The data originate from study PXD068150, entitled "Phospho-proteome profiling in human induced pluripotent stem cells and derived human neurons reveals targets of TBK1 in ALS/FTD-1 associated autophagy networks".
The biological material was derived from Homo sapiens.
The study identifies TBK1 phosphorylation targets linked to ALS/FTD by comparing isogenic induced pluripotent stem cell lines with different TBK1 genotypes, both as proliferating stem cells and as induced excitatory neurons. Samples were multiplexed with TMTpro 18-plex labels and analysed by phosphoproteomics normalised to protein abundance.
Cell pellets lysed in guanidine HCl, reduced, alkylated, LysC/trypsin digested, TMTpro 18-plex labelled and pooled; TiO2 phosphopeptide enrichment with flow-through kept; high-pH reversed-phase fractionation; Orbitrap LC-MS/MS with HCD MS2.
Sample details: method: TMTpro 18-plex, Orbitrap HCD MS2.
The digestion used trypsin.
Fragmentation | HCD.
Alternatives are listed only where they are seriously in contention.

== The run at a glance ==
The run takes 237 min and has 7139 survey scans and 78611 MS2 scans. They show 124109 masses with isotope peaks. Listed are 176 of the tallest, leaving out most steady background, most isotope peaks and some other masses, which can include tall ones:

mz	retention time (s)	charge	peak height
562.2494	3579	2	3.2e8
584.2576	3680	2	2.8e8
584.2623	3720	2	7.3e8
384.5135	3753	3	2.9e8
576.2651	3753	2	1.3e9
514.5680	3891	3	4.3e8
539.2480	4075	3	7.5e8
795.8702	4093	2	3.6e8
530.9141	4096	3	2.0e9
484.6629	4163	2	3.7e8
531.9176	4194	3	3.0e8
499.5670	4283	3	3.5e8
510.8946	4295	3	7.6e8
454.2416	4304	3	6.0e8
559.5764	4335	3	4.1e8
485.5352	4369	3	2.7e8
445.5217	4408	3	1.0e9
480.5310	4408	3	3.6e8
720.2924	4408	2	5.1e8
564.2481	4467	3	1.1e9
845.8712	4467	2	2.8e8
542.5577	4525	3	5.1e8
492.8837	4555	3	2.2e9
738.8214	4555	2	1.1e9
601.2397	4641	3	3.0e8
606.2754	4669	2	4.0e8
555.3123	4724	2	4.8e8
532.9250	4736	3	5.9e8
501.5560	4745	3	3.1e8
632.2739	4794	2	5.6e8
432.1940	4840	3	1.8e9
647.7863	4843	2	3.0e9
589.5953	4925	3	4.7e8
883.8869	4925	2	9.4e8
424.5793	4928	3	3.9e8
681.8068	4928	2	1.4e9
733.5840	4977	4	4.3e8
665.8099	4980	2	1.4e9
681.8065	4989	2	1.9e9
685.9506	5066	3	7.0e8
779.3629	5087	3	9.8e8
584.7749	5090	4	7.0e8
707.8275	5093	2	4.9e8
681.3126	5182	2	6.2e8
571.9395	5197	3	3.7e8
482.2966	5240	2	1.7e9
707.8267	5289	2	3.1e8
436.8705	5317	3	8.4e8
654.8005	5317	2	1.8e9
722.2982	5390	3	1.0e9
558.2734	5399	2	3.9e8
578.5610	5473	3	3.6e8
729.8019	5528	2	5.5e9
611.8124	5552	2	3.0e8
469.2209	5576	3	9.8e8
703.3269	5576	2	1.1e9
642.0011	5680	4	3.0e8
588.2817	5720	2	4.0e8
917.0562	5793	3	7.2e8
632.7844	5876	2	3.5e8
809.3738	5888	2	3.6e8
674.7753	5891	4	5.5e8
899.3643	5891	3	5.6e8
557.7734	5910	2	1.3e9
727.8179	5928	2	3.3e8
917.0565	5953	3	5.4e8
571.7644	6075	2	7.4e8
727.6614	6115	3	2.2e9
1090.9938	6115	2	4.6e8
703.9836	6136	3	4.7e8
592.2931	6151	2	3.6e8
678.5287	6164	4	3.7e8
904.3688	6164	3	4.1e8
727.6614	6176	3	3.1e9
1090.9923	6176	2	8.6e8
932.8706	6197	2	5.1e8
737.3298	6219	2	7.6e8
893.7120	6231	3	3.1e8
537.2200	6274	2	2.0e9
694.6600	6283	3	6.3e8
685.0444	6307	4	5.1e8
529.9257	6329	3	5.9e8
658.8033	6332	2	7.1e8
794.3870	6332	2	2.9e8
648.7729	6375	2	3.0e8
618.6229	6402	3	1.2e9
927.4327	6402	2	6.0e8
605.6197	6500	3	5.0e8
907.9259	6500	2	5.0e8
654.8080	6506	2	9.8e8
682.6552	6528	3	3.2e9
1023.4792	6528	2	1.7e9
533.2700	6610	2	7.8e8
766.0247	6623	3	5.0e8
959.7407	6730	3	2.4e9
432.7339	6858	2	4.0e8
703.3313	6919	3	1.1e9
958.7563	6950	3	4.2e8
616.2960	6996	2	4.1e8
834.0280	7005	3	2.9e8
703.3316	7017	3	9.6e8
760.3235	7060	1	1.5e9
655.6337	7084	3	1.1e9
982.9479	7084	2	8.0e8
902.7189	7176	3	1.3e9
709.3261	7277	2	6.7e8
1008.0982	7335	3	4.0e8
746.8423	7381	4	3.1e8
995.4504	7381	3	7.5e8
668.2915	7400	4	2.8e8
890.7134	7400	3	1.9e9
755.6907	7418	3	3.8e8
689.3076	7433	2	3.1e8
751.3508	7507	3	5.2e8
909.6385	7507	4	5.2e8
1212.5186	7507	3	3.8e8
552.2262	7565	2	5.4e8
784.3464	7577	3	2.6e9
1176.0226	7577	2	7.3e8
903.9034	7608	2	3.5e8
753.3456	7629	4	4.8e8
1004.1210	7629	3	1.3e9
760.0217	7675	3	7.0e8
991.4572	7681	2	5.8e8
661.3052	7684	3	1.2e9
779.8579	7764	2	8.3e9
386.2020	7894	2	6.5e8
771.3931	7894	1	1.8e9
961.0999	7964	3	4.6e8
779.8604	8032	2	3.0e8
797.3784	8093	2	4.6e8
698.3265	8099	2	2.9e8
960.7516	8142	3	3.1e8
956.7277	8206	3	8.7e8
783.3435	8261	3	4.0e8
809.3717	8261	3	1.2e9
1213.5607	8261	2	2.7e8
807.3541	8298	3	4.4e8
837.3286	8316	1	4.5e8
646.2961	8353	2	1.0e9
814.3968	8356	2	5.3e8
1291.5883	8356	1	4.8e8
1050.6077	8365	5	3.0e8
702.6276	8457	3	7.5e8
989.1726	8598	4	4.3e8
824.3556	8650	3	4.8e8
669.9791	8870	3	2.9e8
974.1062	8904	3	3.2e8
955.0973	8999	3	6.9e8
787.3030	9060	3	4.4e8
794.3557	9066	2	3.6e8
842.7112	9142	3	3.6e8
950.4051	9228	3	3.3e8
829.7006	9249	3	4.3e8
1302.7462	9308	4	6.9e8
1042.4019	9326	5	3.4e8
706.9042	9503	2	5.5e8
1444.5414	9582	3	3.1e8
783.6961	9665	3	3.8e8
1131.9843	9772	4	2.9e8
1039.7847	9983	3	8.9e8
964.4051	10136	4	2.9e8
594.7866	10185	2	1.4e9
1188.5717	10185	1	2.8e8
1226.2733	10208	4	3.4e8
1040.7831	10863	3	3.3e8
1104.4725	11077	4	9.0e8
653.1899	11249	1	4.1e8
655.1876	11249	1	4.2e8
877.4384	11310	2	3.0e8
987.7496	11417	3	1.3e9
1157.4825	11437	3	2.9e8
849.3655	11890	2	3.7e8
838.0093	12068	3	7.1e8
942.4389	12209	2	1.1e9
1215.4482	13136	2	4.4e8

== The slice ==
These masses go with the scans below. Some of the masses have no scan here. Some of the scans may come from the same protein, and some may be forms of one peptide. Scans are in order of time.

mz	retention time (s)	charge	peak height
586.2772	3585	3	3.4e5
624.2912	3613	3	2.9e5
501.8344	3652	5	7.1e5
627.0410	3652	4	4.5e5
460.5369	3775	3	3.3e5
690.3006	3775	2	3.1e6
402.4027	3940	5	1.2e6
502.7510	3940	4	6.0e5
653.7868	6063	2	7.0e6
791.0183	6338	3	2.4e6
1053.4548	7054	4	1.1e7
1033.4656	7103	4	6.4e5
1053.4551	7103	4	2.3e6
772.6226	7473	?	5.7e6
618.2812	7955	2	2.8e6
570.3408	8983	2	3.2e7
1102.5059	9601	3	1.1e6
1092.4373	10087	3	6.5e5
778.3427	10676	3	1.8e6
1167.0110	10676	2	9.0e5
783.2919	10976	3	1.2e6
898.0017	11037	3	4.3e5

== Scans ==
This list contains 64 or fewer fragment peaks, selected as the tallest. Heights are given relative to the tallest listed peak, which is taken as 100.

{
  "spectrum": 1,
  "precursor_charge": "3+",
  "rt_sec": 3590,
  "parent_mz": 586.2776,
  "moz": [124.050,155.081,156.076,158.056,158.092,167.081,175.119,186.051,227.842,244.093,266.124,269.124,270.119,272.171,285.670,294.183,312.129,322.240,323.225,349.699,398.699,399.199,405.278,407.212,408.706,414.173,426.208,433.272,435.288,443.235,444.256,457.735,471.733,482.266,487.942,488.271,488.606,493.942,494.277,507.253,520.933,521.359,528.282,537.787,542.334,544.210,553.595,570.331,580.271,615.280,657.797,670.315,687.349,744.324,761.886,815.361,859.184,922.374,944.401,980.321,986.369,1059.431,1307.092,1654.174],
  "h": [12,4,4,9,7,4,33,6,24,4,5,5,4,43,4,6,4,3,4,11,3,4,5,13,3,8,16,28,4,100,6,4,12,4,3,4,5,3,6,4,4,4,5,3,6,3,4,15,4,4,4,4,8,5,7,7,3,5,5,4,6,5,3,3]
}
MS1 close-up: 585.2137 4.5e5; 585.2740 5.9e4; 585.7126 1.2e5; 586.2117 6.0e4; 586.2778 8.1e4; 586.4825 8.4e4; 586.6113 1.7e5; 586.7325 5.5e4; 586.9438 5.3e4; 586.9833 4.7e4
Call: (tmtpro)-QHQDEAEGDPGNR
Confidence: very strong
Source protein: Golgi integral membrane protein 4 (GOLIM4, O00461)
Interpreted peaks: 155.08 [internal PG]; 158.09 [y1-NH3]; 175.12 [y1]; 244.09 [internal QD]; 266.12 [internal HQ]; 269.12 [internal PGN]; 285.67 [b2++]; 349.70 [b3++]; 398.70 [b4-NH3++]; 405.28 [a1]; 407.21 [b4++]; 426.21 [y4-NH3]; 433.27 [b1]; 443.24 [y4]; 471.73 [b5++]; 507.25 [b6++]; 542.33 [a2]; 570.33 [b2]; 580.27 [precursor-H2O+++]; 615.28 [y6]; 657.80 [b9++]; 744.32 [y7]; 815.36 [y8]; 944.40 [y9]; 1059.43 [y10]

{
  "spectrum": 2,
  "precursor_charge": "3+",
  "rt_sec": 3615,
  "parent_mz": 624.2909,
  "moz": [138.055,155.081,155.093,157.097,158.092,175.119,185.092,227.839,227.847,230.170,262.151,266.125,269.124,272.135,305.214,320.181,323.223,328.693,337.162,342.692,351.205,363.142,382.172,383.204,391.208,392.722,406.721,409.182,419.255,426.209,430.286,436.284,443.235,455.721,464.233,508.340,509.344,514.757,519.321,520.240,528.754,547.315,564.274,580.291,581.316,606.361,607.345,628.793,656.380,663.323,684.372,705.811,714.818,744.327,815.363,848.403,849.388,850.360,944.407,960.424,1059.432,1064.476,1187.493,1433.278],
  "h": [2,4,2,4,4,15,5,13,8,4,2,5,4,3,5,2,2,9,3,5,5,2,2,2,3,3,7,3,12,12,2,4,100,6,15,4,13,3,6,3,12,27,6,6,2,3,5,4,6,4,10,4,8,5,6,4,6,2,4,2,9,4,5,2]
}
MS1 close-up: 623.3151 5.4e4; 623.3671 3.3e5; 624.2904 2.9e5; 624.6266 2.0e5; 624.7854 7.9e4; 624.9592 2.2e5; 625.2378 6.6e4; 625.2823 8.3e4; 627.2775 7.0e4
Relative to scan 1, the neutral mass is about 114.04 Da heavier. The peaks in common include scan 1's y1, y4, y7, y8, y9 and y10. Shifted by that mass, divided by the ion's charge: that scan's b1 to 547.32 (b2 here), b2 to 684.37 (b3 here), b2++ to 342.69 (b3++ here), b3++ to 406.72 (b4++ here), b4++ to 464.23 (b5++ here).
Call: (tmtpro)-NQHQDEAEGDPGNR
Confidence: very strong
Source protein: Golgi integral membrane protein 4 (GOLIM4, O00461)
Interpreted peaks: 155.08 [internal PG]; 158.09 [y1-NH3]; 175.12 [y1]; 266.13 [internal QH]; 269.12 [internal PGN]; 272.14 [y2-NH3]; 305.21 [cleaved tag]; 342.69 [b3++]; 406.72 [b4++]; 419.26 [b1]; 426.21 [y4-NH3]; 443.24 [y4]; 455.72 [b5-NH3++]; 464.23 [b5++]; 519.32 [a2]; 520.24 [b6-NH3++]; 528.75 [b6++]; 547.32 [b2]; 564.27 [b7++]; 628.79 [b8++]; 656.38 [a3]; 684.37 [b3]; 705.81 [b10-H2O++]; 714.82 [b10++]; 744.33 [y7]; 815.36 [y8]; 944.41 [y9]; 1059.43 [y10]; 1187.49 [y11]

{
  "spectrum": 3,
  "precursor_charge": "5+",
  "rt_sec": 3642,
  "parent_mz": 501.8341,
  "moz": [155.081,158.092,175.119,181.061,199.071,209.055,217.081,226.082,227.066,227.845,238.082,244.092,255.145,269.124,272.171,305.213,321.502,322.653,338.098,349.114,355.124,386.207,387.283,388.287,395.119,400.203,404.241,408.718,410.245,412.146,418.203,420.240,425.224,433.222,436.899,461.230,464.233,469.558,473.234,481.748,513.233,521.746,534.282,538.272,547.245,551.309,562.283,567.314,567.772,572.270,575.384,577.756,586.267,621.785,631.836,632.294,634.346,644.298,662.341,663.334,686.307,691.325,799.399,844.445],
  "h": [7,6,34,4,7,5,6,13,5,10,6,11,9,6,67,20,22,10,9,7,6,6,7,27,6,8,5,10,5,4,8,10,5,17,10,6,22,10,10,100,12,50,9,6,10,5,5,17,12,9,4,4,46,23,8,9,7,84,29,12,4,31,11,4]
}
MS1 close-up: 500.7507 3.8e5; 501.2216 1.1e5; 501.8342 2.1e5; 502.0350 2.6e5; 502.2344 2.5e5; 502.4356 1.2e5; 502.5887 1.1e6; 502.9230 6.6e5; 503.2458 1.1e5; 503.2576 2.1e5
Call: (tmtpro)-DNQHQDEAEGDPGNRHEPR
Confidence: very strong
Source protein: Golgi integral membrane protein 4 (GOLIM4, O00461)
Interpreted peaks: 155.08 [internal PG]; 158.09 [y1-NH3]; 175.12 [y1]; 244.09 [internal QD]; 255.15 [y2-NH3]; 269.12 [internal PGN]; 272.17 [y2]; 305.21 [cleaved tag]; 321.50 [y8+++]; 400.20 [b4++]; 420.24 [b1]; 425.22 [internal PGNR]; 433.22 [y7++]; 464.23 [b5++]; 473.23 [y8-NH3++]; 481.75 [y8++]; 513.23 [b6-NH3++]; 521.75 [b6++]; 534.28 [b2]; 538.27 [y4]; 562.28 [internal PGNRH]; 567.77 [y10++]; 577.76 [b7-NH3++]; 586.27 [b7++]; 621.79 [b8++]; 632.29 [y11++]; 634.35 [a3]; 662.34 [b3]; 686.31 [b9++]; 691.33 [internal PGNRHE]; 799.40 [b4]

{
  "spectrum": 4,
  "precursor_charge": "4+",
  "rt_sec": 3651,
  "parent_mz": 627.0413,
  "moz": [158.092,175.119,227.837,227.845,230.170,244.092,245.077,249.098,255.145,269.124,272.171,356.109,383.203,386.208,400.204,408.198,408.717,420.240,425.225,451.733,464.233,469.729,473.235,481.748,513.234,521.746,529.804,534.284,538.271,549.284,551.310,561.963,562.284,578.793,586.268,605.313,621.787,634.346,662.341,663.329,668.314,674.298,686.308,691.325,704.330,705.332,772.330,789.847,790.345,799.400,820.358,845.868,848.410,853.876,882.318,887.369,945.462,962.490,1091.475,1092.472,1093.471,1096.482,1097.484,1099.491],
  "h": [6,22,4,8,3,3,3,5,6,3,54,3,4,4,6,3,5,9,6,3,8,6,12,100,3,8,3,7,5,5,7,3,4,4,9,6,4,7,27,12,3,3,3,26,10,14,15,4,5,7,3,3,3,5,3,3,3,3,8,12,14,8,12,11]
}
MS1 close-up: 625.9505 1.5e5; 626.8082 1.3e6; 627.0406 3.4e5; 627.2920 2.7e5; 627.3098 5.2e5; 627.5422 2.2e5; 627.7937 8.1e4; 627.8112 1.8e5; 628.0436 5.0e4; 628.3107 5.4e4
The same neutral mass as scan 3, in a different charge state and at about the same time. The peaks in common include scan 3's b6++, b7++, b8++, b9++, y1, y2, y4 and y8++.
Call: (tmtpro)-DNQHQDEAEGDPGNRHEPR
Confidence: very strong
Source protein: Golgi integral membrane protein 4 (GOLIM4, O00461)
Interpreted peaks: 158.09 [y1-NH3]; 175.12 [y1]; 244.09 [internal QD]; 245.08 [internal DE]; 255.15 [y2-NH3]; 269.12 [internal PGN]; 272.17 [y2]; 383.20 [y3-H2O]; 400.20 [b4++]; 420.24 [b1]; 425.23 [internal PGNR]; 464.23 [b5++]; 473.24 [y8-NH3++]; 481.75 [y8++]; 513.23 [b6-NH3++]; 521.75 [b6++]; 534.28 [b2]; 538.27 [y4]; 562.28 [internal PGNRH]; 586.27 [b7++]; 621.79 [b8++]; 634.35 [a3]; 662.34 [b3]; 686.31 [b9++]; 691.33 [internal PGNRHE]; 772.33 [b11++]; 789.85 [y14++]; 790.35 [y14++ 13C]; 799.40 [b4]; 848.41 [y7-NH3]; 853.88 [y15++]; 945.46 [y8-NH3]; 962.49 [y8]

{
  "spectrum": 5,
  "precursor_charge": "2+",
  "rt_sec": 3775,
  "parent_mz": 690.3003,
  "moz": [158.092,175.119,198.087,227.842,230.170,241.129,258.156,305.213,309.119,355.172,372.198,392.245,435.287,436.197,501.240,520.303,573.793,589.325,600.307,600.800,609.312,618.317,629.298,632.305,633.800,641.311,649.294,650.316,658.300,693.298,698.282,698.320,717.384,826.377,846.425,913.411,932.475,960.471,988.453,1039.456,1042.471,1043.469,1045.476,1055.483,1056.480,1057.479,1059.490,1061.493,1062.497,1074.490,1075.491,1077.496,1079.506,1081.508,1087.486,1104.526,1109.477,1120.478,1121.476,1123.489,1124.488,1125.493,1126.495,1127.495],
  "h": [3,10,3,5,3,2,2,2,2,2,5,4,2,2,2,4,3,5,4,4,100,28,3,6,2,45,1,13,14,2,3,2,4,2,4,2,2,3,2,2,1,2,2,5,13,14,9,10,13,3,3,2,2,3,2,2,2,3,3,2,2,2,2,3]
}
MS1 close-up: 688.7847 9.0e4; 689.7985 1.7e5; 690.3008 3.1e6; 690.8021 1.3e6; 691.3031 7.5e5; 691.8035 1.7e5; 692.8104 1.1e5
Call: (tmtpro)-SQS(ph)QENM(ox)R
Confidence: very strong
Source protein: Synaptojanin-1 (SYNJ1, O43426)
Interpreted peaks: 158.09 [y1-NH3]; 175.12 [y1]; 258.16 [y2-CH4SO]; 305.21 [cleaved tag]; 372.20 [y3-CH4SO]; 392.25 [b1]; 436.20 [y3]; 501.24 [y4-CH4SO]; 520.30 [b2]; 589.33 [b3-H3PO4]; 629.30 [y5-CH4SO]; 641.31 [precursor-H3PO4++]; 658.30 [precursor-CH4SO++]; 693.30 [y5]; 717.38 [b4-H3PO4]; 846.43 [b5-H3PO4]; 960.47 [b6-H3PO4]

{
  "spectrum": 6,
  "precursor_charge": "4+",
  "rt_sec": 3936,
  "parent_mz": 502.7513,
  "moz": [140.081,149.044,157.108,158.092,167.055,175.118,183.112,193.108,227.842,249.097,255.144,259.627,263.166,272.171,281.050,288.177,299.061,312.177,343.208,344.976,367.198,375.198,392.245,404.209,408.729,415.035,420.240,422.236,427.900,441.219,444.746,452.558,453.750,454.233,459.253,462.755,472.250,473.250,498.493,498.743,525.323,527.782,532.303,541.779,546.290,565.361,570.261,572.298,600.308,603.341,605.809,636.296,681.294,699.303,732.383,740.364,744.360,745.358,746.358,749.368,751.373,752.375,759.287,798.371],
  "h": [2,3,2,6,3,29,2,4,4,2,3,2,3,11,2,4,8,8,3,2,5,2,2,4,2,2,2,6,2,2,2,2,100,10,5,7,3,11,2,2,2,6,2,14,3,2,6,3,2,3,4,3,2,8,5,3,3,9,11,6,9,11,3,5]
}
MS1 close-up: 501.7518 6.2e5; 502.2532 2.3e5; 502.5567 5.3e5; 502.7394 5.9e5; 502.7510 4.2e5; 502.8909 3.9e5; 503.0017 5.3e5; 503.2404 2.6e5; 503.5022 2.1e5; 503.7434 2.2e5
Call: (tmtpro)-REPEEHQVEEEHR
Confidence: very strong
Source protein: Golgi integral membrane protein 4 (GOLIM4, O00461)
Interpreted peaks: 157.11 [y1-H2O]; 158.09 [y1-NH3]; 175.12 [y1]; 312.18 [y2]; 404.21 [b7+++]; 408.73 [b4++]; 441.22 [y3]; 473.25 [b5++]; 498.49 [precursor-NH3++++]; 498.74 [precursor-NH3++++ 13C]; 541.78 [b6++]; 570.26 [y4]; 605.81 [b7++]; 681.29 [y5-H2O]; 699.30 [y5]; 798.37 [y6]

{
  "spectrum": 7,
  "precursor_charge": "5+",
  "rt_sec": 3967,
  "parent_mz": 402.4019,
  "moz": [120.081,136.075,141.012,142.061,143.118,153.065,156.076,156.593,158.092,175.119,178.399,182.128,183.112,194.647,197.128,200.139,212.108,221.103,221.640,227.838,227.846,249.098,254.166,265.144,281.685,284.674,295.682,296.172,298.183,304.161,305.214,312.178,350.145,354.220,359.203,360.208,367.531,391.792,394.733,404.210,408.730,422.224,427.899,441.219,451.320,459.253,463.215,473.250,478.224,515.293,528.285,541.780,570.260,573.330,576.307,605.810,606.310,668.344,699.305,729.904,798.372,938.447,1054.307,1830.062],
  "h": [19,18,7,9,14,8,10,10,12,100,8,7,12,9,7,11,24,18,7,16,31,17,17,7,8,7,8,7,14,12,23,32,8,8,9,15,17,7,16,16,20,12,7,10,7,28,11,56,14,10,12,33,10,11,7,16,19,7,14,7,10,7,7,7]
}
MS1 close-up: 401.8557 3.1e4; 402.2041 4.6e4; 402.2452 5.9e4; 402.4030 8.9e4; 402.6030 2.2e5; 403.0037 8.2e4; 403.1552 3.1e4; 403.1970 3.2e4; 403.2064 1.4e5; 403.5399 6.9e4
The same neutral mass as scan 6, in a different charge state. Recurring here: scan 6's b7++, b7+++, y1, y2, y3, y4, y5 and y6.
Call: (tmtpro)-REPEEHQVEEEHR
Confidence: very strong
Source protein: Golgi integral membrane protein 4 (GOLIM4, O00461)
Interpreted peaks: 156.59 [y2++]; 158.09 [y1-NH3]; 175.12 [y1]; 212.11 [y3-H2O++]; 295.68 [b2++]; 305.21 [cleaved tag]; 312.18 [y2]; 404.21 [b7+++]; 408.73 [b4++]; 441.22 [y3]; 473.25 [b5++]; 541.78 [b6++]; 570.26 [y4]; 573.33 [b2-NH3]; 605.81 [b7++]; 606.31 [b7++ 13C]; 699.31 [y5]; 798.37 [y6]

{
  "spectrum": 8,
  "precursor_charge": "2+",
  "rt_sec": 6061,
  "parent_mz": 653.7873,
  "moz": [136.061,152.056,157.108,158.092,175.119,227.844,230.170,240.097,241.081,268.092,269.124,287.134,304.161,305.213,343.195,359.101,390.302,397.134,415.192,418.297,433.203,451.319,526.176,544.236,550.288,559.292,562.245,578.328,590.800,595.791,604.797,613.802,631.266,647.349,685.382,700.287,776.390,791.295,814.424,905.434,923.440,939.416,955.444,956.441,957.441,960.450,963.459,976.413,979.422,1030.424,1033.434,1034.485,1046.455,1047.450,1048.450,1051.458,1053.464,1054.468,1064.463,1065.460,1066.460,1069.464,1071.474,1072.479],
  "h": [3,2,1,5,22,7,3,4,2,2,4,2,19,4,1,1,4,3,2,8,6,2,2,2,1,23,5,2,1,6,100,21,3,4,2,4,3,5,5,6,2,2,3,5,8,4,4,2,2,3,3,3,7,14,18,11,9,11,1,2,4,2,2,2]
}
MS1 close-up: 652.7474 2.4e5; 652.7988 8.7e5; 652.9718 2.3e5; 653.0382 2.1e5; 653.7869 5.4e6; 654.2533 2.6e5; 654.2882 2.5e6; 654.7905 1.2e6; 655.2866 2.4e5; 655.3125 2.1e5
Call: (tmtpro)-IC(cam)S(ph)EEER
Confidence: strong
Source protein: MICOS complex subunit MIC19 (CHCHD3, Q9NX63)
Interpreted peaks: 157.11 [y1-H2O]; 158.09 [y1-NH3]; 175.12 [y1]; 287.13 [y2-NH3]; 304.16 [y2]; 305.21 [cleaved tag]; 390.30 [a1]; 415.19 [y3-H2O]; 418.30 [b1]; 433.20 [y3]; 544.24 [y4-H2O]; 562.25 [y4]; 578.33 [b2]; 604.80 [precursor-H3PO4++]; 631.27 [y5-H3PO4]; 647.35 [b3-H3PO4]; 776.39 [b4-H3PO4]; 791.30 [y6-H3PO4]; 905.43 [b5-H3PO4]

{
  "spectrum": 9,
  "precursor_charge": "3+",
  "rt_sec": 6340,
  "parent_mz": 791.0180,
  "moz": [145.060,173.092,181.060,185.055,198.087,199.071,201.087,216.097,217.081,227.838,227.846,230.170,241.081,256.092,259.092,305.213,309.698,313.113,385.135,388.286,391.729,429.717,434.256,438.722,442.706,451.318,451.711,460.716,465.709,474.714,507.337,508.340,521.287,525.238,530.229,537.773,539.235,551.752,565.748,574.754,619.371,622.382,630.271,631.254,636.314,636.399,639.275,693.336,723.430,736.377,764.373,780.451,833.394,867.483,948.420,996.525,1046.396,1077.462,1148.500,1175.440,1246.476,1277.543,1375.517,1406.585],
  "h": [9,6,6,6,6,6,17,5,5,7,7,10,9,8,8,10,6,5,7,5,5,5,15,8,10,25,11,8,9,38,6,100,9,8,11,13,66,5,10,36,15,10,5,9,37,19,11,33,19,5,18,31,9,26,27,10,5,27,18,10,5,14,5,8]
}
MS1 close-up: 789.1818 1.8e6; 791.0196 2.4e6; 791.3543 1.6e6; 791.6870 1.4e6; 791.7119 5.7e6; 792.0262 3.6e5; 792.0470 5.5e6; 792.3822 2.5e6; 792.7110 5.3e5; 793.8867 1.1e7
Call: (tmtpro)-ESDGAS(ph)DEAEESGSQGK(tmtpro)
Confidence: very strong
Source protein: Protein phosphatase 1B (PPM1B, O75688)
Interpreted peaks: 145.06 [internal SG]; 173.09 [internal EA-CO]; 198.09 [internal SQ-H2O]; 199.07 [internal ES-H2O]; 201.09 [internal EA]; 216.10 [internal SQ]; 217.08 [internal ES]; 241.08 [internal EE-H2O]; 259.09 [internal EE]; 305.21 [cleaved tag]; 434.26 [b1]; 451.32 [y1]; 508.34 [y2]; 521.29 [b2]; 619.37 [y3-NH3]; 636.31 [b3]; 636.40 [y3]; 693.34 [b4]; 723.43 [y4]; 736.38 [a5]; 764.37 [b5]; 780.45 [y5]; 833.39 [b6-H3PO4]; 867.48 [y6]; 948.42 [b7-H3PO4]; 996.53 [y7]; 1046.40 [b7]; 1077.46 [b8-H3PO4]; 1148.50 [b9-H3PO4]; 1175.44 [b8]; 1246.48 [b9]; 1277.54 [b10-H3PO4]; 1375.52 [b10]; 1406.59 [b11-H3PO4]

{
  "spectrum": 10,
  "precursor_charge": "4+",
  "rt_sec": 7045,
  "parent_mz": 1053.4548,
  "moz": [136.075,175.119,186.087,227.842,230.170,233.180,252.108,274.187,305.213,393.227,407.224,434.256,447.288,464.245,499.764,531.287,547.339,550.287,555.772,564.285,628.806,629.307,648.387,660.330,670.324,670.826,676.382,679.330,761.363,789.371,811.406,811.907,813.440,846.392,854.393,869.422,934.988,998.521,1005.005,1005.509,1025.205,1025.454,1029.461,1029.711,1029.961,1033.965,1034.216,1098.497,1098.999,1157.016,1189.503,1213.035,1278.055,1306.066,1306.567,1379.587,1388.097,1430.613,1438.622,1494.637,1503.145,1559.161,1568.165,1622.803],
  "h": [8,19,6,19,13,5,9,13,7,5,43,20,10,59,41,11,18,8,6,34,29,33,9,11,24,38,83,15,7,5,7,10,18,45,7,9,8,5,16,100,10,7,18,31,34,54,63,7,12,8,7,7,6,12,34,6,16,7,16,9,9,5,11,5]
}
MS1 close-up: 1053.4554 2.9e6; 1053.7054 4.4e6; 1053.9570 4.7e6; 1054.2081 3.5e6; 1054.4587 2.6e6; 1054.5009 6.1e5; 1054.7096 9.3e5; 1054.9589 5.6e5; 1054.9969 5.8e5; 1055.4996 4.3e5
Call: (tmtpro)-ELEHNAEETY(ph)GENDENTDDK(tmtpro)NNDGEEQEVR
Confidence: strong
Also possible: (tmtpro)-ELEHNAEET(ph)YGENDENTDDK(tmtpro)NNDGEEQEVR (very weak)
Same sequence; the site is what is uncertain.
Source protein: Golgi integral membrane protein 4 (GOLIM4, O00461)
Interpreted peaks for the leading candidate: 136.08 [imm. Y]; 175.12 [y1]; 186.09 [internal NA]; 252.11 [internal HN]; 274.19 [y2]; 305.21 [cleaved tag]; 407.22 [b4++]; 434.26 [b1]; 464.25 [b5++]; 499.76 [b6++]; 531.29 [y4]; 547.34 [b2]; 555.77 [b7-NH3++]; 564.29 [b7++]; 628.81 [b8++]; 629.31 [b8++ 13C]; 648.39 [a3]; 660.33 [y5]; 670.32 [b9-H2O++]; 670.83 [b9-H2O++ 13C]; 676.38 [b3]; 679.33 [b9++]; 789.37 [y6]; 811.41 [y11++]; 811.91 [y11++ 13C]; 813.44 [b4]; 846.39 [y7]; 998.52 [b6]; 1098.50 [y16++]; 1099.00 [y16++ 13C]; 1189.50 [y10]; 1213.04 [y18++]; 1306.07 [y20++]; 1306.57 [y20++ 13C]; 1503.15 [b20-NH3++]

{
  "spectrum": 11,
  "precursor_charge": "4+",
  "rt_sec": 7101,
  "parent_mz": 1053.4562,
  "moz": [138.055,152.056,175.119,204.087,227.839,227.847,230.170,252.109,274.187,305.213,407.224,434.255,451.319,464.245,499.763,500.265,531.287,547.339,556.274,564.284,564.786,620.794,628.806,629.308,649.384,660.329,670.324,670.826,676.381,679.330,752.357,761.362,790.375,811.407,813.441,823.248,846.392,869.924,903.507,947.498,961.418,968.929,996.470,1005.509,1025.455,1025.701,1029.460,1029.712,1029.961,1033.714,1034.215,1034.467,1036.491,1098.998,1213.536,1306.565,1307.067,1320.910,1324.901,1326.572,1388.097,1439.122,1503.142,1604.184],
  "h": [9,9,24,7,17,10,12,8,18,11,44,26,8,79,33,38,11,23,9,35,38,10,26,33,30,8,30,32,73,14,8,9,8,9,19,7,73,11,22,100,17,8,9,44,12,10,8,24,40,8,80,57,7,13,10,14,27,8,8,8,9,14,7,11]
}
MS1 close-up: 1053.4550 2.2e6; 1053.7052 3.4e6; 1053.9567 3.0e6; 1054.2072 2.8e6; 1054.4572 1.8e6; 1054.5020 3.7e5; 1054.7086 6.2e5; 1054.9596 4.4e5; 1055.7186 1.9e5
The same precursor as scan 10. Shared peaks include scan 10's b8++, b9++, y1, y2, y4, y5, y7 and y11++.
Call: (tmtpro)-ELEHNAEETY(ph)GENDENTDDK(tmtpro)NNDGEEQEVR
Confidence: moderate
Also possible: (tmtpro)-ELEHNAEET(ph)YGENDENTDDK(tmtpro)NNDGEEQEVR (very weak); (tmtpro)-ELEHNAEETYGENDENT(ph)DDK(tmtpro)NNDGEEQEVR (very weak)
Same sequence; the site is what is uncertain.
Source protein: Golgi integral membrane protein 4 (GOLIM4, O00461)
Interpreted peaks for the leading candidate: 175.12 [y1]; 252.11 [internal HN]; 274.19 [y2]; 305.21 [cleaved tag]; 407.22 [b4++]; 434.26 [b1]; 464.25 [b5++]; 499.76 [b6++]; 500.27 [b6++ 13C]; 531.29 [y4]; 547.34 [b2]; 564.28 [b7++]; 564.79 [b7++ 13C]; 628.81 [b8++]; 629.31 [b8++ 13C]; 660.33 [y5]; 670.32 [b9-H2O++]; 670.83 [b9-H2O++ 13C]; 676.38 [b3]; 679.33 [b9++]; 811.41 [y11++]; 813.44 [b4]; 846.39 [y7]; 961.42 [y8]; 1503.14 [b20-NH3++]

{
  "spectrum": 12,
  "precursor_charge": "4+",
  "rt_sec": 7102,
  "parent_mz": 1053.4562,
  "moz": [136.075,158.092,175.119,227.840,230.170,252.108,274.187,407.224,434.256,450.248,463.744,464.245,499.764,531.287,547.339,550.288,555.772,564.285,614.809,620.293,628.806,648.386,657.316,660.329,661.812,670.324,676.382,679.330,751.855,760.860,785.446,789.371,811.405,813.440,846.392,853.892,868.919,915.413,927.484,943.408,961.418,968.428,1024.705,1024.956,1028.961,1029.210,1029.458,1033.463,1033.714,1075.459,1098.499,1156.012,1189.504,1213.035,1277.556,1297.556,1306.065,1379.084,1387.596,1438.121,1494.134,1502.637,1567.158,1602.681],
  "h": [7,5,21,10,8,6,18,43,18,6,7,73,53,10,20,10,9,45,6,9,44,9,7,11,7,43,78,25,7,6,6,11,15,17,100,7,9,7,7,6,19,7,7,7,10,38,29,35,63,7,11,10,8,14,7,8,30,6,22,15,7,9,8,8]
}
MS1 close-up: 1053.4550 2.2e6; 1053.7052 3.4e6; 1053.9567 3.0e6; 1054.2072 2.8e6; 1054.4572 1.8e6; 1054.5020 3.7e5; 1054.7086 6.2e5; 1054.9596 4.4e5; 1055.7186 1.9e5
Same precursor as scan 10. A modification may sit on another residue here, which would move the fragments between the two sites. Shared peaks include that scan's y5, y6, y7, y10, y11++, y16++, y18++ and y20++.
Call: (tmtpro)-ELEHNAEET(ph)YGENDENTDDK(tmtpro)NNDGEEQEVR
Confidence: moderate
Also possible: (tmtpro)-ELEHNAEETY(ph)GENDENTDDK(tmtpro)NNDGEEQEVR (very weak)
Same sequence; the site is what is uncertain.
Source protein: Golgi integral membrane protein 4 (GOLIM4, O00461)
Interpreted peaks for the leading candidate: 136.08 [imm. Y]; 158.09 [y1-NH3]; 175.12 [y1]; 252.11 [internal HN]; 274.19 [y2]; 407.22 [b4++]; 434.26 [b1]; 464.25 [b5++]; 499.76 [b6++]; 531.29 [y4]; 547.34 [b2]; 555.77 [b7-NH3++]; 564.29 [b7++]; 620.29 [b8-NH3++]; 628.81 [b8++]; 648.39 [a3]; 660.33 [y5]; 670.32 [b9-H3PO4++]; 676.38 [b3]; 751.86 [b10-H3PO4++]; 785.45 [a4]; 789.37 [y6]; 811.41 [y11++]; 813.44 [b4]; 846.39 [y7]; 868.92 [y12++]; 927.48 [b5]; 943.41 [y8-H2O]; 961.42 [y8]; 1028.96 [precursor-H3PO4++++]; 1029.21 [precursor-H3PO4++++ 13C]; 1029.46 [precursor-H3PO4++++ 13C2]; 1075.46 [y9]; 1098.50 [y16++]; 1156.01 [y17++]; 1189.50 [y10]; 1213.04 [y18++]; 1277.56 [y19++]; 1297.56 [y20-NH3++]; 1306.07 [y20++]; 1379.08 [y21-NH3++]; 1387.60 [y21++]; 1502.64 [b20-H2O++]

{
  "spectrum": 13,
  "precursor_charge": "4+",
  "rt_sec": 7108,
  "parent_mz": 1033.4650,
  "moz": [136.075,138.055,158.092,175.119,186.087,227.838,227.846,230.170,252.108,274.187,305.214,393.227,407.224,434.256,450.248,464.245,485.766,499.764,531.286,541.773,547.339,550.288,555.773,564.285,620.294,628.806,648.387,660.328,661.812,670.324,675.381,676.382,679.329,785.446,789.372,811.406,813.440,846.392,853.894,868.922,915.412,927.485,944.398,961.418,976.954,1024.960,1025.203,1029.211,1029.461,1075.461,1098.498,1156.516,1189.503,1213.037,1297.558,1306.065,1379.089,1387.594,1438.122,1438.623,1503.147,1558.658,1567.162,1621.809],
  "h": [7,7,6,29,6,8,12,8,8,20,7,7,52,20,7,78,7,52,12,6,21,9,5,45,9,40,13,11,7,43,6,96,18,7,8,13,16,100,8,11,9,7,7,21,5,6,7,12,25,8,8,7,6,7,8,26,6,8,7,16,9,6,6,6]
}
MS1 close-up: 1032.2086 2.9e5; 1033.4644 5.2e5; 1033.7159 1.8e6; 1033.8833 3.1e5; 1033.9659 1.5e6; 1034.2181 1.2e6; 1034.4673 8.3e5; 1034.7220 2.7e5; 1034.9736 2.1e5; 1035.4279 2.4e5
Against scan 10, the neutral mass is about 79.96 Da lighter. Recurring here: that scan's y5, y6, y7, y10, y11++, y16++, y18++ and y20++.
Call: (tmtpro)-ELEHNAEETYGENDENTDDK(tmtpro)NNDGEEQEVR
Confidence: very strong
Source protein: Golgi integral membrane protein 4 (GOLIM4, O00461)
Interpreted peaks: 136.08 [imm. Y]; 158.09 [y1-NH3]; 175.12 [y1]; 186.09 [internal NA]; 252.11 [internal HN]; 274.19 [y2]; 305.21 [cleaved tag]; 407.22 [b4++]; 434.26 [b1]; 464.25 [b5++]; 499.76 [b6++]; 531.29 [y4]; 547.34 [b2]; 555.77 [b7-NH3++]; 564.29 [b7++]; 620.29 [b8-NH3++]; 628.81 [b8++]; 648.39 [a3]; 660.33 [y5]; 670.32 [b9-H2O++]; 676.38 [b3]; 679.33 [b9++]; 785.45 [a4]; 789.37 [y6]; 811.41 [y11++]; 813.44 [b4]; 846.39 [y7]; 853.89 [b12++]; 868.92 [y12++]; 927.49 [b5]; 944.40 [y8-NH3]; 961.42 [y8]; 976.95 [y14++]; 1029.21 [precursor-NH3++++]; 1029.46 [precursor-NH3++++ 13C]; 1075.46 [y9]; 1098.50 [y16++]; 1189.50 [y10]; 1213.04 [y18++]; 1297.56 [y20-NH3++]; 1306.07 [y20++]; 1379.09 [y21-NH3++]; 1387.59 [y21++]; 1438.12 [y22++]; 1438.62 [y22++ 13C]; 1558.66 [y24-NH3++]; 1567.16 [y24++]; 1621.81 [y11]

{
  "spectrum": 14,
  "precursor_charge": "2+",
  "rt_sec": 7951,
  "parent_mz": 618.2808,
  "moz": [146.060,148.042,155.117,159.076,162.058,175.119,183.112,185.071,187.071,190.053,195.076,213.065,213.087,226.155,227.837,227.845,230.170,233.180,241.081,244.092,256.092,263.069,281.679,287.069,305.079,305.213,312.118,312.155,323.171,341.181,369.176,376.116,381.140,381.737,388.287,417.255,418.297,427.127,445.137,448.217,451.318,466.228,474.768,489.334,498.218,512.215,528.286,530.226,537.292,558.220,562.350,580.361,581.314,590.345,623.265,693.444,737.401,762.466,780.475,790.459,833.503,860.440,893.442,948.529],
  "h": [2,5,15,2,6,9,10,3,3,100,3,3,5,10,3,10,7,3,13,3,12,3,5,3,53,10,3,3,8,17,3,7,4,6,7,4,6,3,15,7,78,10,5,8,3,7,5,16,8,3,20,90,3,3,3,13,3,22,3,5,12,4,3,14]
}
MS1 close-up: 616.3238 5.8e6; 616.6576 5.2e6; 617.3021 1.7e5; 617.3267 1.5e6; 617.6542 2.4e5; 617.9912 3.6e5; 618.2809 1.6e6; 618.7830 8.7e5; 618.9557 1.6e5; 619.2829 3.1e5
Call: (ac)-M(ox)DAS(ph)LEK(tmtpro)
Confidence: very strong
Source protein: Pyridoxal-dependent decarboxylase domain-containing protein 1 (PDXDC1, Q6P996) (or a close relative)
Interpreted peaks: 159.08 [internal DA-CO]; 162.06 [a1]; 187.07 [internal DA]; 190.05 [b1]; 241.08 [b2-CH4SO]; 287.07 [b2-H2O]; 305.08 [b2]; 305.21 [cleaved tag]; 312.12 [b3-CH4SO]; 376.12 [b3]; 381.74 [y4-H3PO4++]; 417.26 [y5-H3PO4++]; 445.14 [b4-H3PO4]; 451.32 [y1]; 474.77 [y6-H3PO4++]; 558.22 [b5-H3PO4]; 562.35 [y2-H2O]; 580.36 [y2]; 693.44 [y3]; 762.47 [y4-H3PO4]; 833.50 [y5-H3PO4]; 860.44 [y4]; 948.53 [y6-H3PO4]

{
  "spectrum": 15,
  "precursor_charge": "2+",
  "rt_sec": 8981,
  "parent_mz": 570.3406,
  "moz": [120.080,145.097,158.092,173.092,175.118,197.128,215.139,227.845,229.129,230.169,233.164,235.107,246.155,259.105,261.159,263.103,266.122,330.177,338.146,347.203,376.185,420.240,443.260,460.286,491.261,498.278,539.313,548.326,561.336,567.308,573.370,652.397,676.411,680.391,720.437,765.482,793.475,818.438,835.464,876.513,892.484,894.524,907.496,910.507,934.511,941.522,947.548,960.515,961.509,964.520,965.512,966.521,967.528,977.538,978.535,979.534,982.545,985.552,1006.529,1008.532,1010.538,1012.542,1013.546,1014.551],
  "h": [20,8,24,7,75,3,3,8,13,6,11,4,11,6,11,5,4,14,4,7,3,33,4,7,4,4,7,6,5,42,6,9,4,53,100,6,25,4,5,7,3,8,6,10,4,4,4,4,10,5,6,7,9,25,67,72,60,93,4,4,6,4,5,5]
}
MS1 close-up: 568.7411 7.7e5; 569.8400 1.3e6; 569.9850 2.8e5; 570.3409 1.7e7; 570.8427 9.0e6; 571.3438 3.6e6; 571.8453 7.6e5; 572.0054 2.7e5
Call: (tmtpro)-DFLLTAR
Confidence: very strong
Source protein: Large ribosomal subunit protein eL38 (RPL38, P63173)
Interpreted peaks: 120.08 [imm. F]; 145.10 [internal TA-CO]; 158.09 [y1-NH3]; 173.09 [internal TA]; 175.12 [y1]; 197.13 [internal LT-H2O]; 215.14 [internal LT]; 229.13 [y2-NH3]; 233.16 [internal FL-CO]; 246.16 [y2]; 261.16 [internal FL]; 330.18 [y3-NH3]; 347.20 [y3]; 420.24 [b1]; 443.26 [y4-NH3]; 460.29 [y4]; 539.31 [a2]; 561.34 [precursor-H2O++]; 567.31 [b2]; 573.37 [y5]; 652.40 [a3]; 680.39 [b3]; 720.44 [y6]; 765.48 [a4]; 793.48 [b4]; 876.51 [b5-H2O]; 894.52 [b5]; 947.55 [b6-H2O]

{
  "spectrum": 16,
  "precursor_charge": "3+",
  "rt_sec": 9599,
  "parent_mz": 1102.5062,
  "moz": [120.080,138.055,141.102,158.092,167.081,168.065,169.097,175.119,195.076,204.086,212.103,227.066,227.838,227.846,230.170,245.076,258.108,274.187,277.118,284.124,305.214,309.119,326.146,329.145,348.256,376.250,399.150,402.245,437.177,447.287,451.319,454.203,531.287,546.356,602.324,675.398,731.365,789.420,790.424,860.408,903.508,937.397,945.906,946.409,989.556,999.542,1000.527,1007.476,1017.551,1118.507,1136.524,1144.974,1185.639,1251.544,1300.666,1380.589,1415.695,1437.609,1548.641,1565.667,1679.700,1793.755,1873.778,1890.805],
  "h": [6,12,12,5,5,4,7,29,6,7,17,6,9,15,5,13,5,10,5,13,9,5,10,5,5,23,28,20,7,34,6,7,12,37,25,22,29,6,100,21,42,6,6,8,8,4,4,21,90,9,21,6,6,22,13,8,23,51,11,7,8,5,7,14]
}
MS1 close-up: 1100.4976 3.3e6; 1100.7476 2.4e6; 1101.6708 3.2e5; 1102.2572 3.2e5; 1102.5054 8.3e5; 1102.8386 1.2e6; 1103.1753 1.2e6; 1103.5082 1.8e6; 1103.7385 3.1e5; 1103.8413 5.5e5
Call: (tmtpro)-AAVEDINPADDPNNQGEDEFEEAEQVR
Confidence: very strong
Source protein: Golgi integral membrane protein 4 (GOLIM4, O00461)
Interpreted peaks: 120.08 [imm. F]; 141.10 [internal PA-CO]; 158.09 [y1-NH3]; 169.10 [internal PA]; 175.12 [y1]; 212.10 [internal NP]; 227.07 [internal ED-H2O]; 245.08 [internal ED]; 258.11 [internal EQ]; 274.19 [y2]; 277.12 [internal EF]; 284.12 [internal PAD]; 305.21 [cleaved tag]; 326.15 [internal PNN]; 329.15 [internal AEQ]; 348.26 [a1]; 376.25 [b1]; 399.15 [internal PADD]; 402.25 [y3]; 447.29 [b2]; 454.20 [internal PNNQ]; 531.29 [y4]; 546.36 [b3]; 602.32 [y5]; 675.40 [b4]; 731.37 [y6]; 790.42 [b5]; 860.41 [y7]; 903.51 [b6]; 937.40 [y16-NH3++]; 945.91 [y16++]; 946.41 [y16++ 13C]; 989.56 [a7]; 999.54 [b7-H2O]; 1000.53 [b7-NH3]; 1007.48 [y8]; 1017.55 [b7]; 1118.51 [y9-H2O]; 1136.52 [y9]; 1144.97 [y20++]; 1185.64 [b9]; 1251.54 [y10]; 1300.67 [b10]; 1380.59 [y11]; 1415.70 [b11]; 1437.61 [y12]; 1548.64 [y13-NH3]; 1565.67 [y13]; 1679.70 [y14]; 1793.76 [y15]; 1873.78 [y16-NH3]; 1890.81 [y16]

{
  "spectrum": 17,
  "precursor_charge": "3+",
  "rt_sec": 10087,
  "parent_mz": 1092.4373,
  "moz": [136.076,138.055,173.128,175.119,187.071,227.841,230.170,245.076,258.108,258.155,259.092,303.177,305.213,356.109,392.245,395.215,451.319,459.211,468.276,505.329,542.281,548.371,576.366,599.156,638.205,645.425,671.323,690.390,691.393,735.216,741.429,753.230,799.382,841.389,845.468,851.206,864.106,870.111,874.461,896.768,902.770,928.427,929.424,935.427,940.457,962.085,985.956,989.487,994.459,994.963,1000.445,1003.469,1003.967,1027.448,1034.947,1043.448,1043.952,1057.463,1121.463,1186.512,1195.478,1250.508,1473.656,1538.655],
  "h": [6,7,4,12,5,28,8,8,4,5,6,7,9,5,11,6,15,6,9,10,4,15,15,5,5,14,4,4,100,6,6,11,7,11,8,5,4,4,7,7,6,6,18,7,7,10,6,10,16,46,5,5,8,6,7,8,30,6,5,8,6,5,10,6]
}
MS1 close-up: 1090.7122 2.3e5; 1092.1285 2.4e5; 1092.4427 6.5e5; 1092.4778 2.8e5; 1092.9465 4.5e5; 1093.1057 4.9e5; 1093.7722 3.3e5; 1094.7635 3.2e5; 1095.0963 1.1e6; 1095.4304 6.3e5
Call: (tmtpro)-SLADPGS(ph)S(ph)DDDDVSSLEEEQEFHM(ox)R
Confidence: very weak
Also possible: (tmtpro)-SLADPGSS(ph)DDDDVS(ph)SLEEEQEFHM(ox)R (very weak); (tmtpro)-SLADPGSS(ph)DDDDVSS(ph)LEEEQEFHM(ox)R (very weak); (tmtpro)-SLADPGS(ph)SDDDDVS(ph)SLEEEQEFHM(ox)R (very weak)
Same sequence; the site is what is uncertain.
Source protein: PHD finger protein 20-like protein 1 (PHF20L1, A8MW92), if the peptide is right
Interpreted peaks for the leading candidate: 175.12 [y1]; 258.16 [y2-CH4SO]; 305.21 [cleaved tag]; 392.25 [b1]; 395.22 [y3-CH4SO]; 459.21 [y3]; 505.33 [b2]; 542.28 [y4-CH4SO]; 548.37 [a3]; 576.37 [b3]; 671.32 [y5-CH4SO]; 691.39 [b4]; 799.38 [y6-CH4SO]; 845.47 [b6]; 928.43 [y7-CH4SO]; 994.46 [b7-H2O]; 1057.46 [y8-CH4SO]; 1121.46 [y8]; 1186.51 [y9-CH4SO]; 1250.51 [y9]; 1473.66 [y12-CH4SO]

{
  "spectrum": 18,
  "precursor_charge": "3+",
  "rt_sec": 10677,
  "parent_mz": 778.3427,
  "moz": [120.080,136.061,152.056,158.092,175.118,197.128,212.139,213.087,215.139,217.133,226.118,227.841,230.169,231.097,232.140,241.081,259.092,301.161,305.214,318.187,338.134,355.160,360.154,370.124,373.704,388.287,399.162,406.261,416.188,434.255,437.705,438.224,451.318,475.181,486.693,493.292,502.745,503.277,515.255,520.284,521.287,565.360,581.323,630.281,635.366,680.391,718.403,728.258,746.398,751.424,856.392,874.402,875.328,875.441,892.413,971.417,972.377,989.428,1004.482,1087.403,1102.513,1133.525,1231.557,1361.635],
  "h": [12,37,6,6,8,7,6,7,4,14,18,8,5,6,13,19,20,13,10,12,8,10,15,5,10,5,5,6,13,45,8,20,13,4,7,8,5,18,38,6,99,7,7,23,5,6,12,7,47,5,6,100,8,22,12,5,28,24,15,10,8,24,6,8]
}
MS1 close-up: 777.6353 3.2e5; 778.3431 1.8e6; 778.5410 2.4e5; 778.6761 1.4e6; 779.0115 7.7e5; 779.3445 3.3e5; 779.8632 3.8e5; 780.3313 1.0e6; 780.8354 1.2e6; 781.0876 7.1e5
Call: (tmtpro)-ESPQEEEIDPFDVDS(ph)GR
Confidence: very strong
Source protein: 18S rRNA aminocarboxypropyltransferase (TSR3, Q9UJK0)
Interpreted peaks: 120.08 [imm. F]; 158.09 [y1-NH3]; 175.12 [y1]; 213.09 [internal DP]; 226.12 [internal PQ]; 231.10 [internal EE-CO]; 232.14 [y2]; 241.08 [internal EE-H2O]; 259.09 [internal EE]; 301.16 [y3-H3PO4]; 305.21 [cleaved tag]; 355.16 [internal PQE]; 360.15 [internal DPF]; 406.26 [a1]; 416.19 [y4-H3PO4]; 434.26 [b1]; 437.71 [y8-H3PO4++]; 475.18 [internal DPFD]; 486.69 [y8++]; 493.29 [a2]; 503.28 [b2-H2O]; 515.26 [y5-H3PO4]; 521.29 [b2]; 630.28 [y6-H3PO4]; 718.40 [a4]; 728.26 [y6]; 746.40 [b4]; 874.40 [y8-H3PO4]; 875.33 [y7]; 875.44 [b5]; 972.38 [y8]; 989.43 [y9-H3PO4]; 1004.48 [b6]; 1087.40 [y9]; 1102.51 [y10-H3PO4]; 1133.53 [b7]; 1231.56 [y11-H3PO4]; 1361.64 [b9]

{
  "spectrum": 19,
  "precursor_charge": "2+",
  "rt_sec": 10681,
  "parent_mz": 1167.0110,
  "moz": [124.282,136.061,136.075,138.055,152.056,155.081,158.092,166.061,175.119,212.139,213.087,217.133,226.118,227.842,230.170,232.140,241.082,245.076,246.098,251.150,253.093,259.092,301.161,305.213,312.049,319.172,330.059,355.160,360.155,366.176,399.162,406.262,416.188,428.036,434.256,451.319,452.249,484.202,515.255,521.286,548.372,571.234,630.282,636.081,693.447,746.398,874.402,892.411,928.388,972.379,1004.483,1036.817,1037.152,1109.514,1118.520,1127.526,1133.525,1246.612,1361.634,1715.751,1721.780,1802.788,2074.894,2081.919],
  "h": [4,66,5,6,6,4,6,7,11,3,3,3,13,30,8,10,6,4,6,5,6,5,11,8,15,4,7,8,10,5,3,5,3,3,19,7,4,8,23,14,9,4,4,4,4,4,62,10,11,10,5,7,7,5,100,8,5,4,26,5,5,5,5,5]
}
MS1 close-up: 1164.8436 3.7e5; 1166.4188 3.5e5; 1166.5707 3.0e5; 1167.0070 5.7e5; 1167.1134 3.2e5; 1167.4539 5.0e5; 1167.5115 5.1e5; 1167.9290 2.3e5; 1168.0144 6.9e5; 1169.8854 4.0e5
Same neutral mass as scan 18, in a different charge state and at about the same time. Shared peaks include scan 18's b2, b4, b6, b7, b9, y1, y2 and y8.
Call: (tmtpro)-ESPQEEEIDPFDVDS(ph)GR
Confidence: very strong
Source protein: 18S rRNA aminocarboxypropyltransferase (TSR3, Q9UJK0)
Interpreted peaks: 158.09 [y1-NH3]; 175.12 [y1]; 232.14 [y2]; 301.16 [y3-H3PO4]; 305.21 [cleaved tag]; 355.16 [internal PQE]; 360.16 [internal DPF]; 406.26 [a1]; 416.19 [y4-H3PO4]; 434.26 [b1]; 484.20 [internal PQEE]; 515.26 [y5-H3PO4]; 521.29 [b2]; 630.28 [y6-H3PO4]; 746.40 [b4]; 874.40 [y8-H3PO4]; 972.38 [y8]; 1004.48 [b6]; 1133.53 [b7]; 1246.61 [b8]; 1361.63 [b9]

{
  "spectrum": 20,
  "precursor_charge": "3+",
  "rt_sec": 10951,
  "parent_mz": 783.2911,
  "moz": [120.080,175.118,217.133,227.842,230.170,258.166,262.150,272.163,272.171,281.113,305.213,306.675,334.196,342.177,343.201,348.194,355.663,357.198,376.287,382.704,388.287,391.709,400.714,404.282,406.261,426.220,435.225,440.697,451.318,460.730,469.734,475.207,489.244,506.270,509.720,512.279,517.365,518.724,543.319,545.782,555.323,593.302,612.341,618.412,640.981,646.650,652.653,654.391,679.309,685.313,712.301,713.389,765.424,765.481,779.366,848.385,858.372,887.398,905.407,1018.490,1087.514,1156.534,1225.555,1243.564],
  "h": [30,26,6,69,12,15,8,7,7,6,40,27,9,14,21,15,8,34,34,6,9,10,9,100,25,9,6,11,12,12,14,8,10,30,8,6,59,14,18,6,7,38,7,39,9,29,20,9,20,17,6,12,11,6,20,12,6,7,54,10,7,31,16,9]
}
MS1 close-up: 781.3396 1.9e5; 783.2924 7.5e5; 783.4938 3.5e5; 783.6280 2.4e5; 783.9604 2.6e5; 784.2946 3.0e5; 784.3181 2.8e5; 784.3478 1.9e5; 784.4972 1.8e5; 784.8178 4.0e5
Call: (tmtpro)-THS(ph)TS(ph)SS(ph)LGS(ph)GESPFSR
Confidence: very weak
Also possible: (tmtpro)-THS(ph)TSS(ph)S(ph)LGS(ph)GESPFSR (very weak); (tmtpro)-THS(ph)TS(ph)S(ph)SLGS(ph)GESPFSR (very weak)
Same sequence; the site is what is uncertain.
Source protein: Protein NDRG3 (NDRG3, Q9UGV2)
Interpreted peaks for the leading candidate: 120.08 [imm. F]; 175.12 [y1]; 262.15 [y2]; 272.16 [b2++]; 305.21 [cleaved tag]; 306.68 [b3-H3PO4++]; 355.66 [b3++]; 357.20 [b4-H3PO4++]; 406.26 [b1]; 440.70 [b5-H3PO4++]; 489.24 [y4-NH3]; 506.27 [y4]; 543.32 [b2]; 593.30 [y5]; 612.34 [b3-H3PO4]; 713.39 [b4-H3PO4]; 779.37 [y7]; 848.39 [y8-H3PO4]; 905.41 [y9-H3PO4]; 1018.49 [y10-H3PO4]

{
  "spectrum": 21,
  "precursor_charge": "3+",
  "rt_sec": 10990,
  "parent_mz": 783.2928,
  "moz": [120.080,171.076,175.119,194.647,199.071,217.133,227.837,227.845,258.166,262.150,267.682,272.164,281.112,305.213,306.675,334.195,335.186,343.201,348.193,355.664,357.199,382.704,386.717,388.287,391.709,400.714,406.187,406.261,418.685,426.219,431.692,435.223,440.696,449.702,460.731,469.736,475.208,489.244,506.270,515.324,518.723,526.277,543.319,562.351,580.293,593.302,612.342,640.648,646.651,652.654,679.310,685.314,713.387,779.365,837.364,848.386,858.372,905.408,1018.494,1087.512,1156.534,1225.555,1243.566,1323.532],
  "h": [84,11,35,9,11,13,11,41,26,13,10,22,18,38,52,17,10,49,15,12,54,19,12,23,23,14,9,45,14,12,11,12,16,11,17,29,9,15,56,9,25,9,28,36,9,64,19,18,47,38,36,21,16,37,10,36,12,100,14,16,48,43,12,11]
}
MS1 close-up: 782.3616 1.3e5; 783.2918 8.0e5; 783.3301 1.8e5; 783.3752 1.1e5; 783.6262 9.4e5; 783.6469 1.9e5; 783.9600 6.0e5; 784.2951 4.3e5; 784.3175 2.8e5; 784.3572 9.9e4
Call: (tmtpro)-THS(ph)TSS(ph)S(ph)LGS(ph)GESPFSR
Confidence: weak
Also possible: (tmtpro)-THS(ph)TS(ph)SS(ph)LGS(ph)GESPFSR (very weak); (tmtpro)-THS(ph)TS(ph)S(ph)SLGS(ph)GESPFSR (very weak)
Same sequence; the site is what is uncertain.
Source protein: Protein NDRG3 (NDRG3, Q9UGV2)
Interpreted peaks for the leading candidate: 120.08 [imm. F]; 175.12 [y1]; 262.15 [y2]; 272.16 [b2++]; 305.21 [cleaved tag]; 306.68 [b3-H3PO4++]; 355.66 [b3++]; 357.20 [b4-H3PO4++]; 400.71 [b5-H3PO4++]; 406.19 [b4++]; 406.26 [b1]; 440.70 [b5-H2O++]; 449.70 [b5++]; 489.24 [y4-NH3]; 506.27 [y4]; 515.32 [a2]; 543.32 [b2]; 593.30 [y5]; 612.34 [b3-H3PO4]; 713.39 [b4-H3PO4]; 779.37 [y7]; 848.39 [y8-H3PO4]; 905.41 [y9-H3PO4]; 1018.49 [y10-H3PO4]

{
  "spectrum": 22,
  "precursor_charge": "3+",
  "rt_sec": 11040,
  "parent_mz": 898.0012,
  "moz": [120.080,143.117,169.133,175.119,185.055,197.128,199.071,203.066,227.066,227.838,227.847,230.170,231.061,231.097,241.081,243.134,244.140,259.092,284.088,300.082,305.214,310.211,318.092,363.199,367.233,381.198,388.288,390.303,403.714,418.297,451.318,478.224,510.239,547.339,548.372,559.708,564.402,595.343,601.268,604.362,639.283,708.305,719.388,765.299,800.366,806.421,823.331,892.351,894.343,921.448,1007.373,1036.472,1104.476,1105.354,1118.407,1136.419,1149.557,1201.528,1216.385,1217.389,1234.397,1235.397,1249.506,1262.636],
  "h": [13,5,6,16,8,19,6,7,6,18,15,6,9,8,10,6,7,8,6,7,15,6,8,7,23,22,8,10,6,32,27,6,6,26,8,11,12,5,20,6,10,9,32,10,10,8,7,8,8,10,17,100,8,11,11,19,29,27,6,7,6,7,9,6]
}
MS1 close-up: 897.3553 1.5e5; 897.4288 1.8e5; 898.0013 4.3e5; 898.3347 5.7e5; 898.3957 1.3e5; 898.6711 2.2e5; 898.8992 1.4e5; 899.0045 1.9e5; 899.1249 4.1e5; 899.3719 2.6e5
Call: (tmtpro)-LEGDSDDLLEDS(ph)DS(ph)EEHS(ph)R
Confidence: strong
Source protein: Dual E2 ubiquitin-conjugating enzyme/E3 ubiquitin-protein ligase BIRC6 (BIRC6, Q9NR09)
Interpreted peaks: 175.12 [y1]; 244.14 [y2-H3PO4]; 300.08 [internal DSD-H2O]; 305.21 [cleaved tag]; 318.09 [internal DSD]; 381.20 [y3-H3PO4]; 390.30 [a1]; 418.30 [b1]; 510.24 [y4-H3PO4]; 547.34 [b2]; 604.36 [b3]; 639.28 [y5-H3PO4]; 719.39 [b4]; 806.42 [b5]; 921.45 [b6]; 1036.47 [b7]; 1149.56 [b8]; 1262.64 [b9]

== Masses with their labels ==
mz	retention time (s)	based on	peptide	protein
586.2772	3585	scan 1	(tmtpro)-QHQDEAEGDPGNR	GOLIM4
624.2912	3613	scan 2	(tmtpro)-NQHQDEAEGDPGNR	GOLIM4
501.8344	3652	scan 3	(tmtpro)-DNQHQDEAEGDPGNRHEPR	GOLIM4
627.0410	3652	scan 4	(tmtpro)-DNQHQDEAEGDPGNRHEPR	GOLIM4
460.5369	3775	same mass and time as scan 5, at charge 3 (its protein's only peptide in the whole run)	(tmtpro)-SQS(ph)QENM(ox)R	SYNJ1 (rests on one peptide)
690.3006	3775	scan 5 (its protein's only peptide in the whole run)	(tmtpro)-SQS(ph)QENM(ox)R	SYNJ1 (rests on one peptide)
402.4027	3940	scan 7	(tmtpro)-REPEEHQVEEEHR	GOLIM4
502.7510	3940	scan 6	(tmtpro)-REPEEHQVEEEHR	GOLIM4
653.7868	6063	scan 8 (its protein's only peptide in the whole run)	(tmtpro)-IC(cam)S(ph)EEER	CHCHD3 (rests on one peptide)
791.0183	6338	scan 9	(tmtpro)-ESDGAS(ph)DEAEESGSQGK(tmtpro)	PPM1B
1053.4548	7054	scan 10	(tmtpro)-ELEHNAEETY(ph)GENDENTDDK(tmtpro)NNDGEEQEVR (site uncertain)	GOLIM4
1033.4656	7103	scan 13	(tmtpro)-ELEHNAEETYGENDENTDDK(tmtpro)NNDGEEQEVR	GOLIM4
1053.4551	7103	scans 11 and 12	(tmtpro)-ELEHNAEETY(ph)GENDENTDDK(tmtpro)NNDGEEQEVR (site uncertain)	GOLIM4
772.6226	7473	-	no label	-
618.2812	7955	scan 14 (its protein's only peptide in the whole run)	(ac)-M(ox)DAS(ph)LEK(tmtpro)	PDXDC1 (or a close relative) (rests on one peptide)
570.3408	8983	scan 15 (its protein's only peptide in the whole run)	(tmtpro)-DFLLTAR	RPL38 (rests on one peptide)
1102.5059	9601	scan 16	(tmtpro)-AAVEDINPADDPNNQGEDEFEEAEQVR	GOLIM4
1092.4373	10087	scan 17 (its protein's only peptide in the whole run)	(tmtpro)-SLADPGS(ph)S(ph)DDDDVSSLEEEQEFHM(ox)R (only a guess)	PHF20L1, if the peptide is right (rests on one peptide)
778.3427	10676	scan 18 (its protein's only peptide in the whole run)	(tmtpro)-ESPQEEEIDPFDVDS(ph)GR	TSR3 (rests on one peptide)
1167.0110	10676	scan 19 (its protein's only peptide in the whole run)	(tmtpro)-ESPQEEEIDPFDVDS(ph)GR	TSR3 (rests on one peptide)
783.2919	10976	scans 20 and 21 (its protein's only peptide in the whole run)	(tmtpro)-THS(ph)TSS(ph)S(ph)LGS(ph)GESPFSR (site uncertain)	NDRG3 (rests on one peptide)
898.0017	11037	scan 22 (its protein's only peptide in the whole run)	(tmtpro)-LEGDSDDLLEDS(ph)DS(ph)EEHS(ph)R	BIRC6 (rests on one peptide)

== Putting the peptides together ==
- Scans 1, 2, 3, 4, 6, 7, 10, 11, 12, 13 and 16: 6 peptides of Golgi integral membrane protein 4 (GOLIM4, O00461). These scans cover residues 328-340, 509-527, 543-569 and 632-661 of its 696 residues.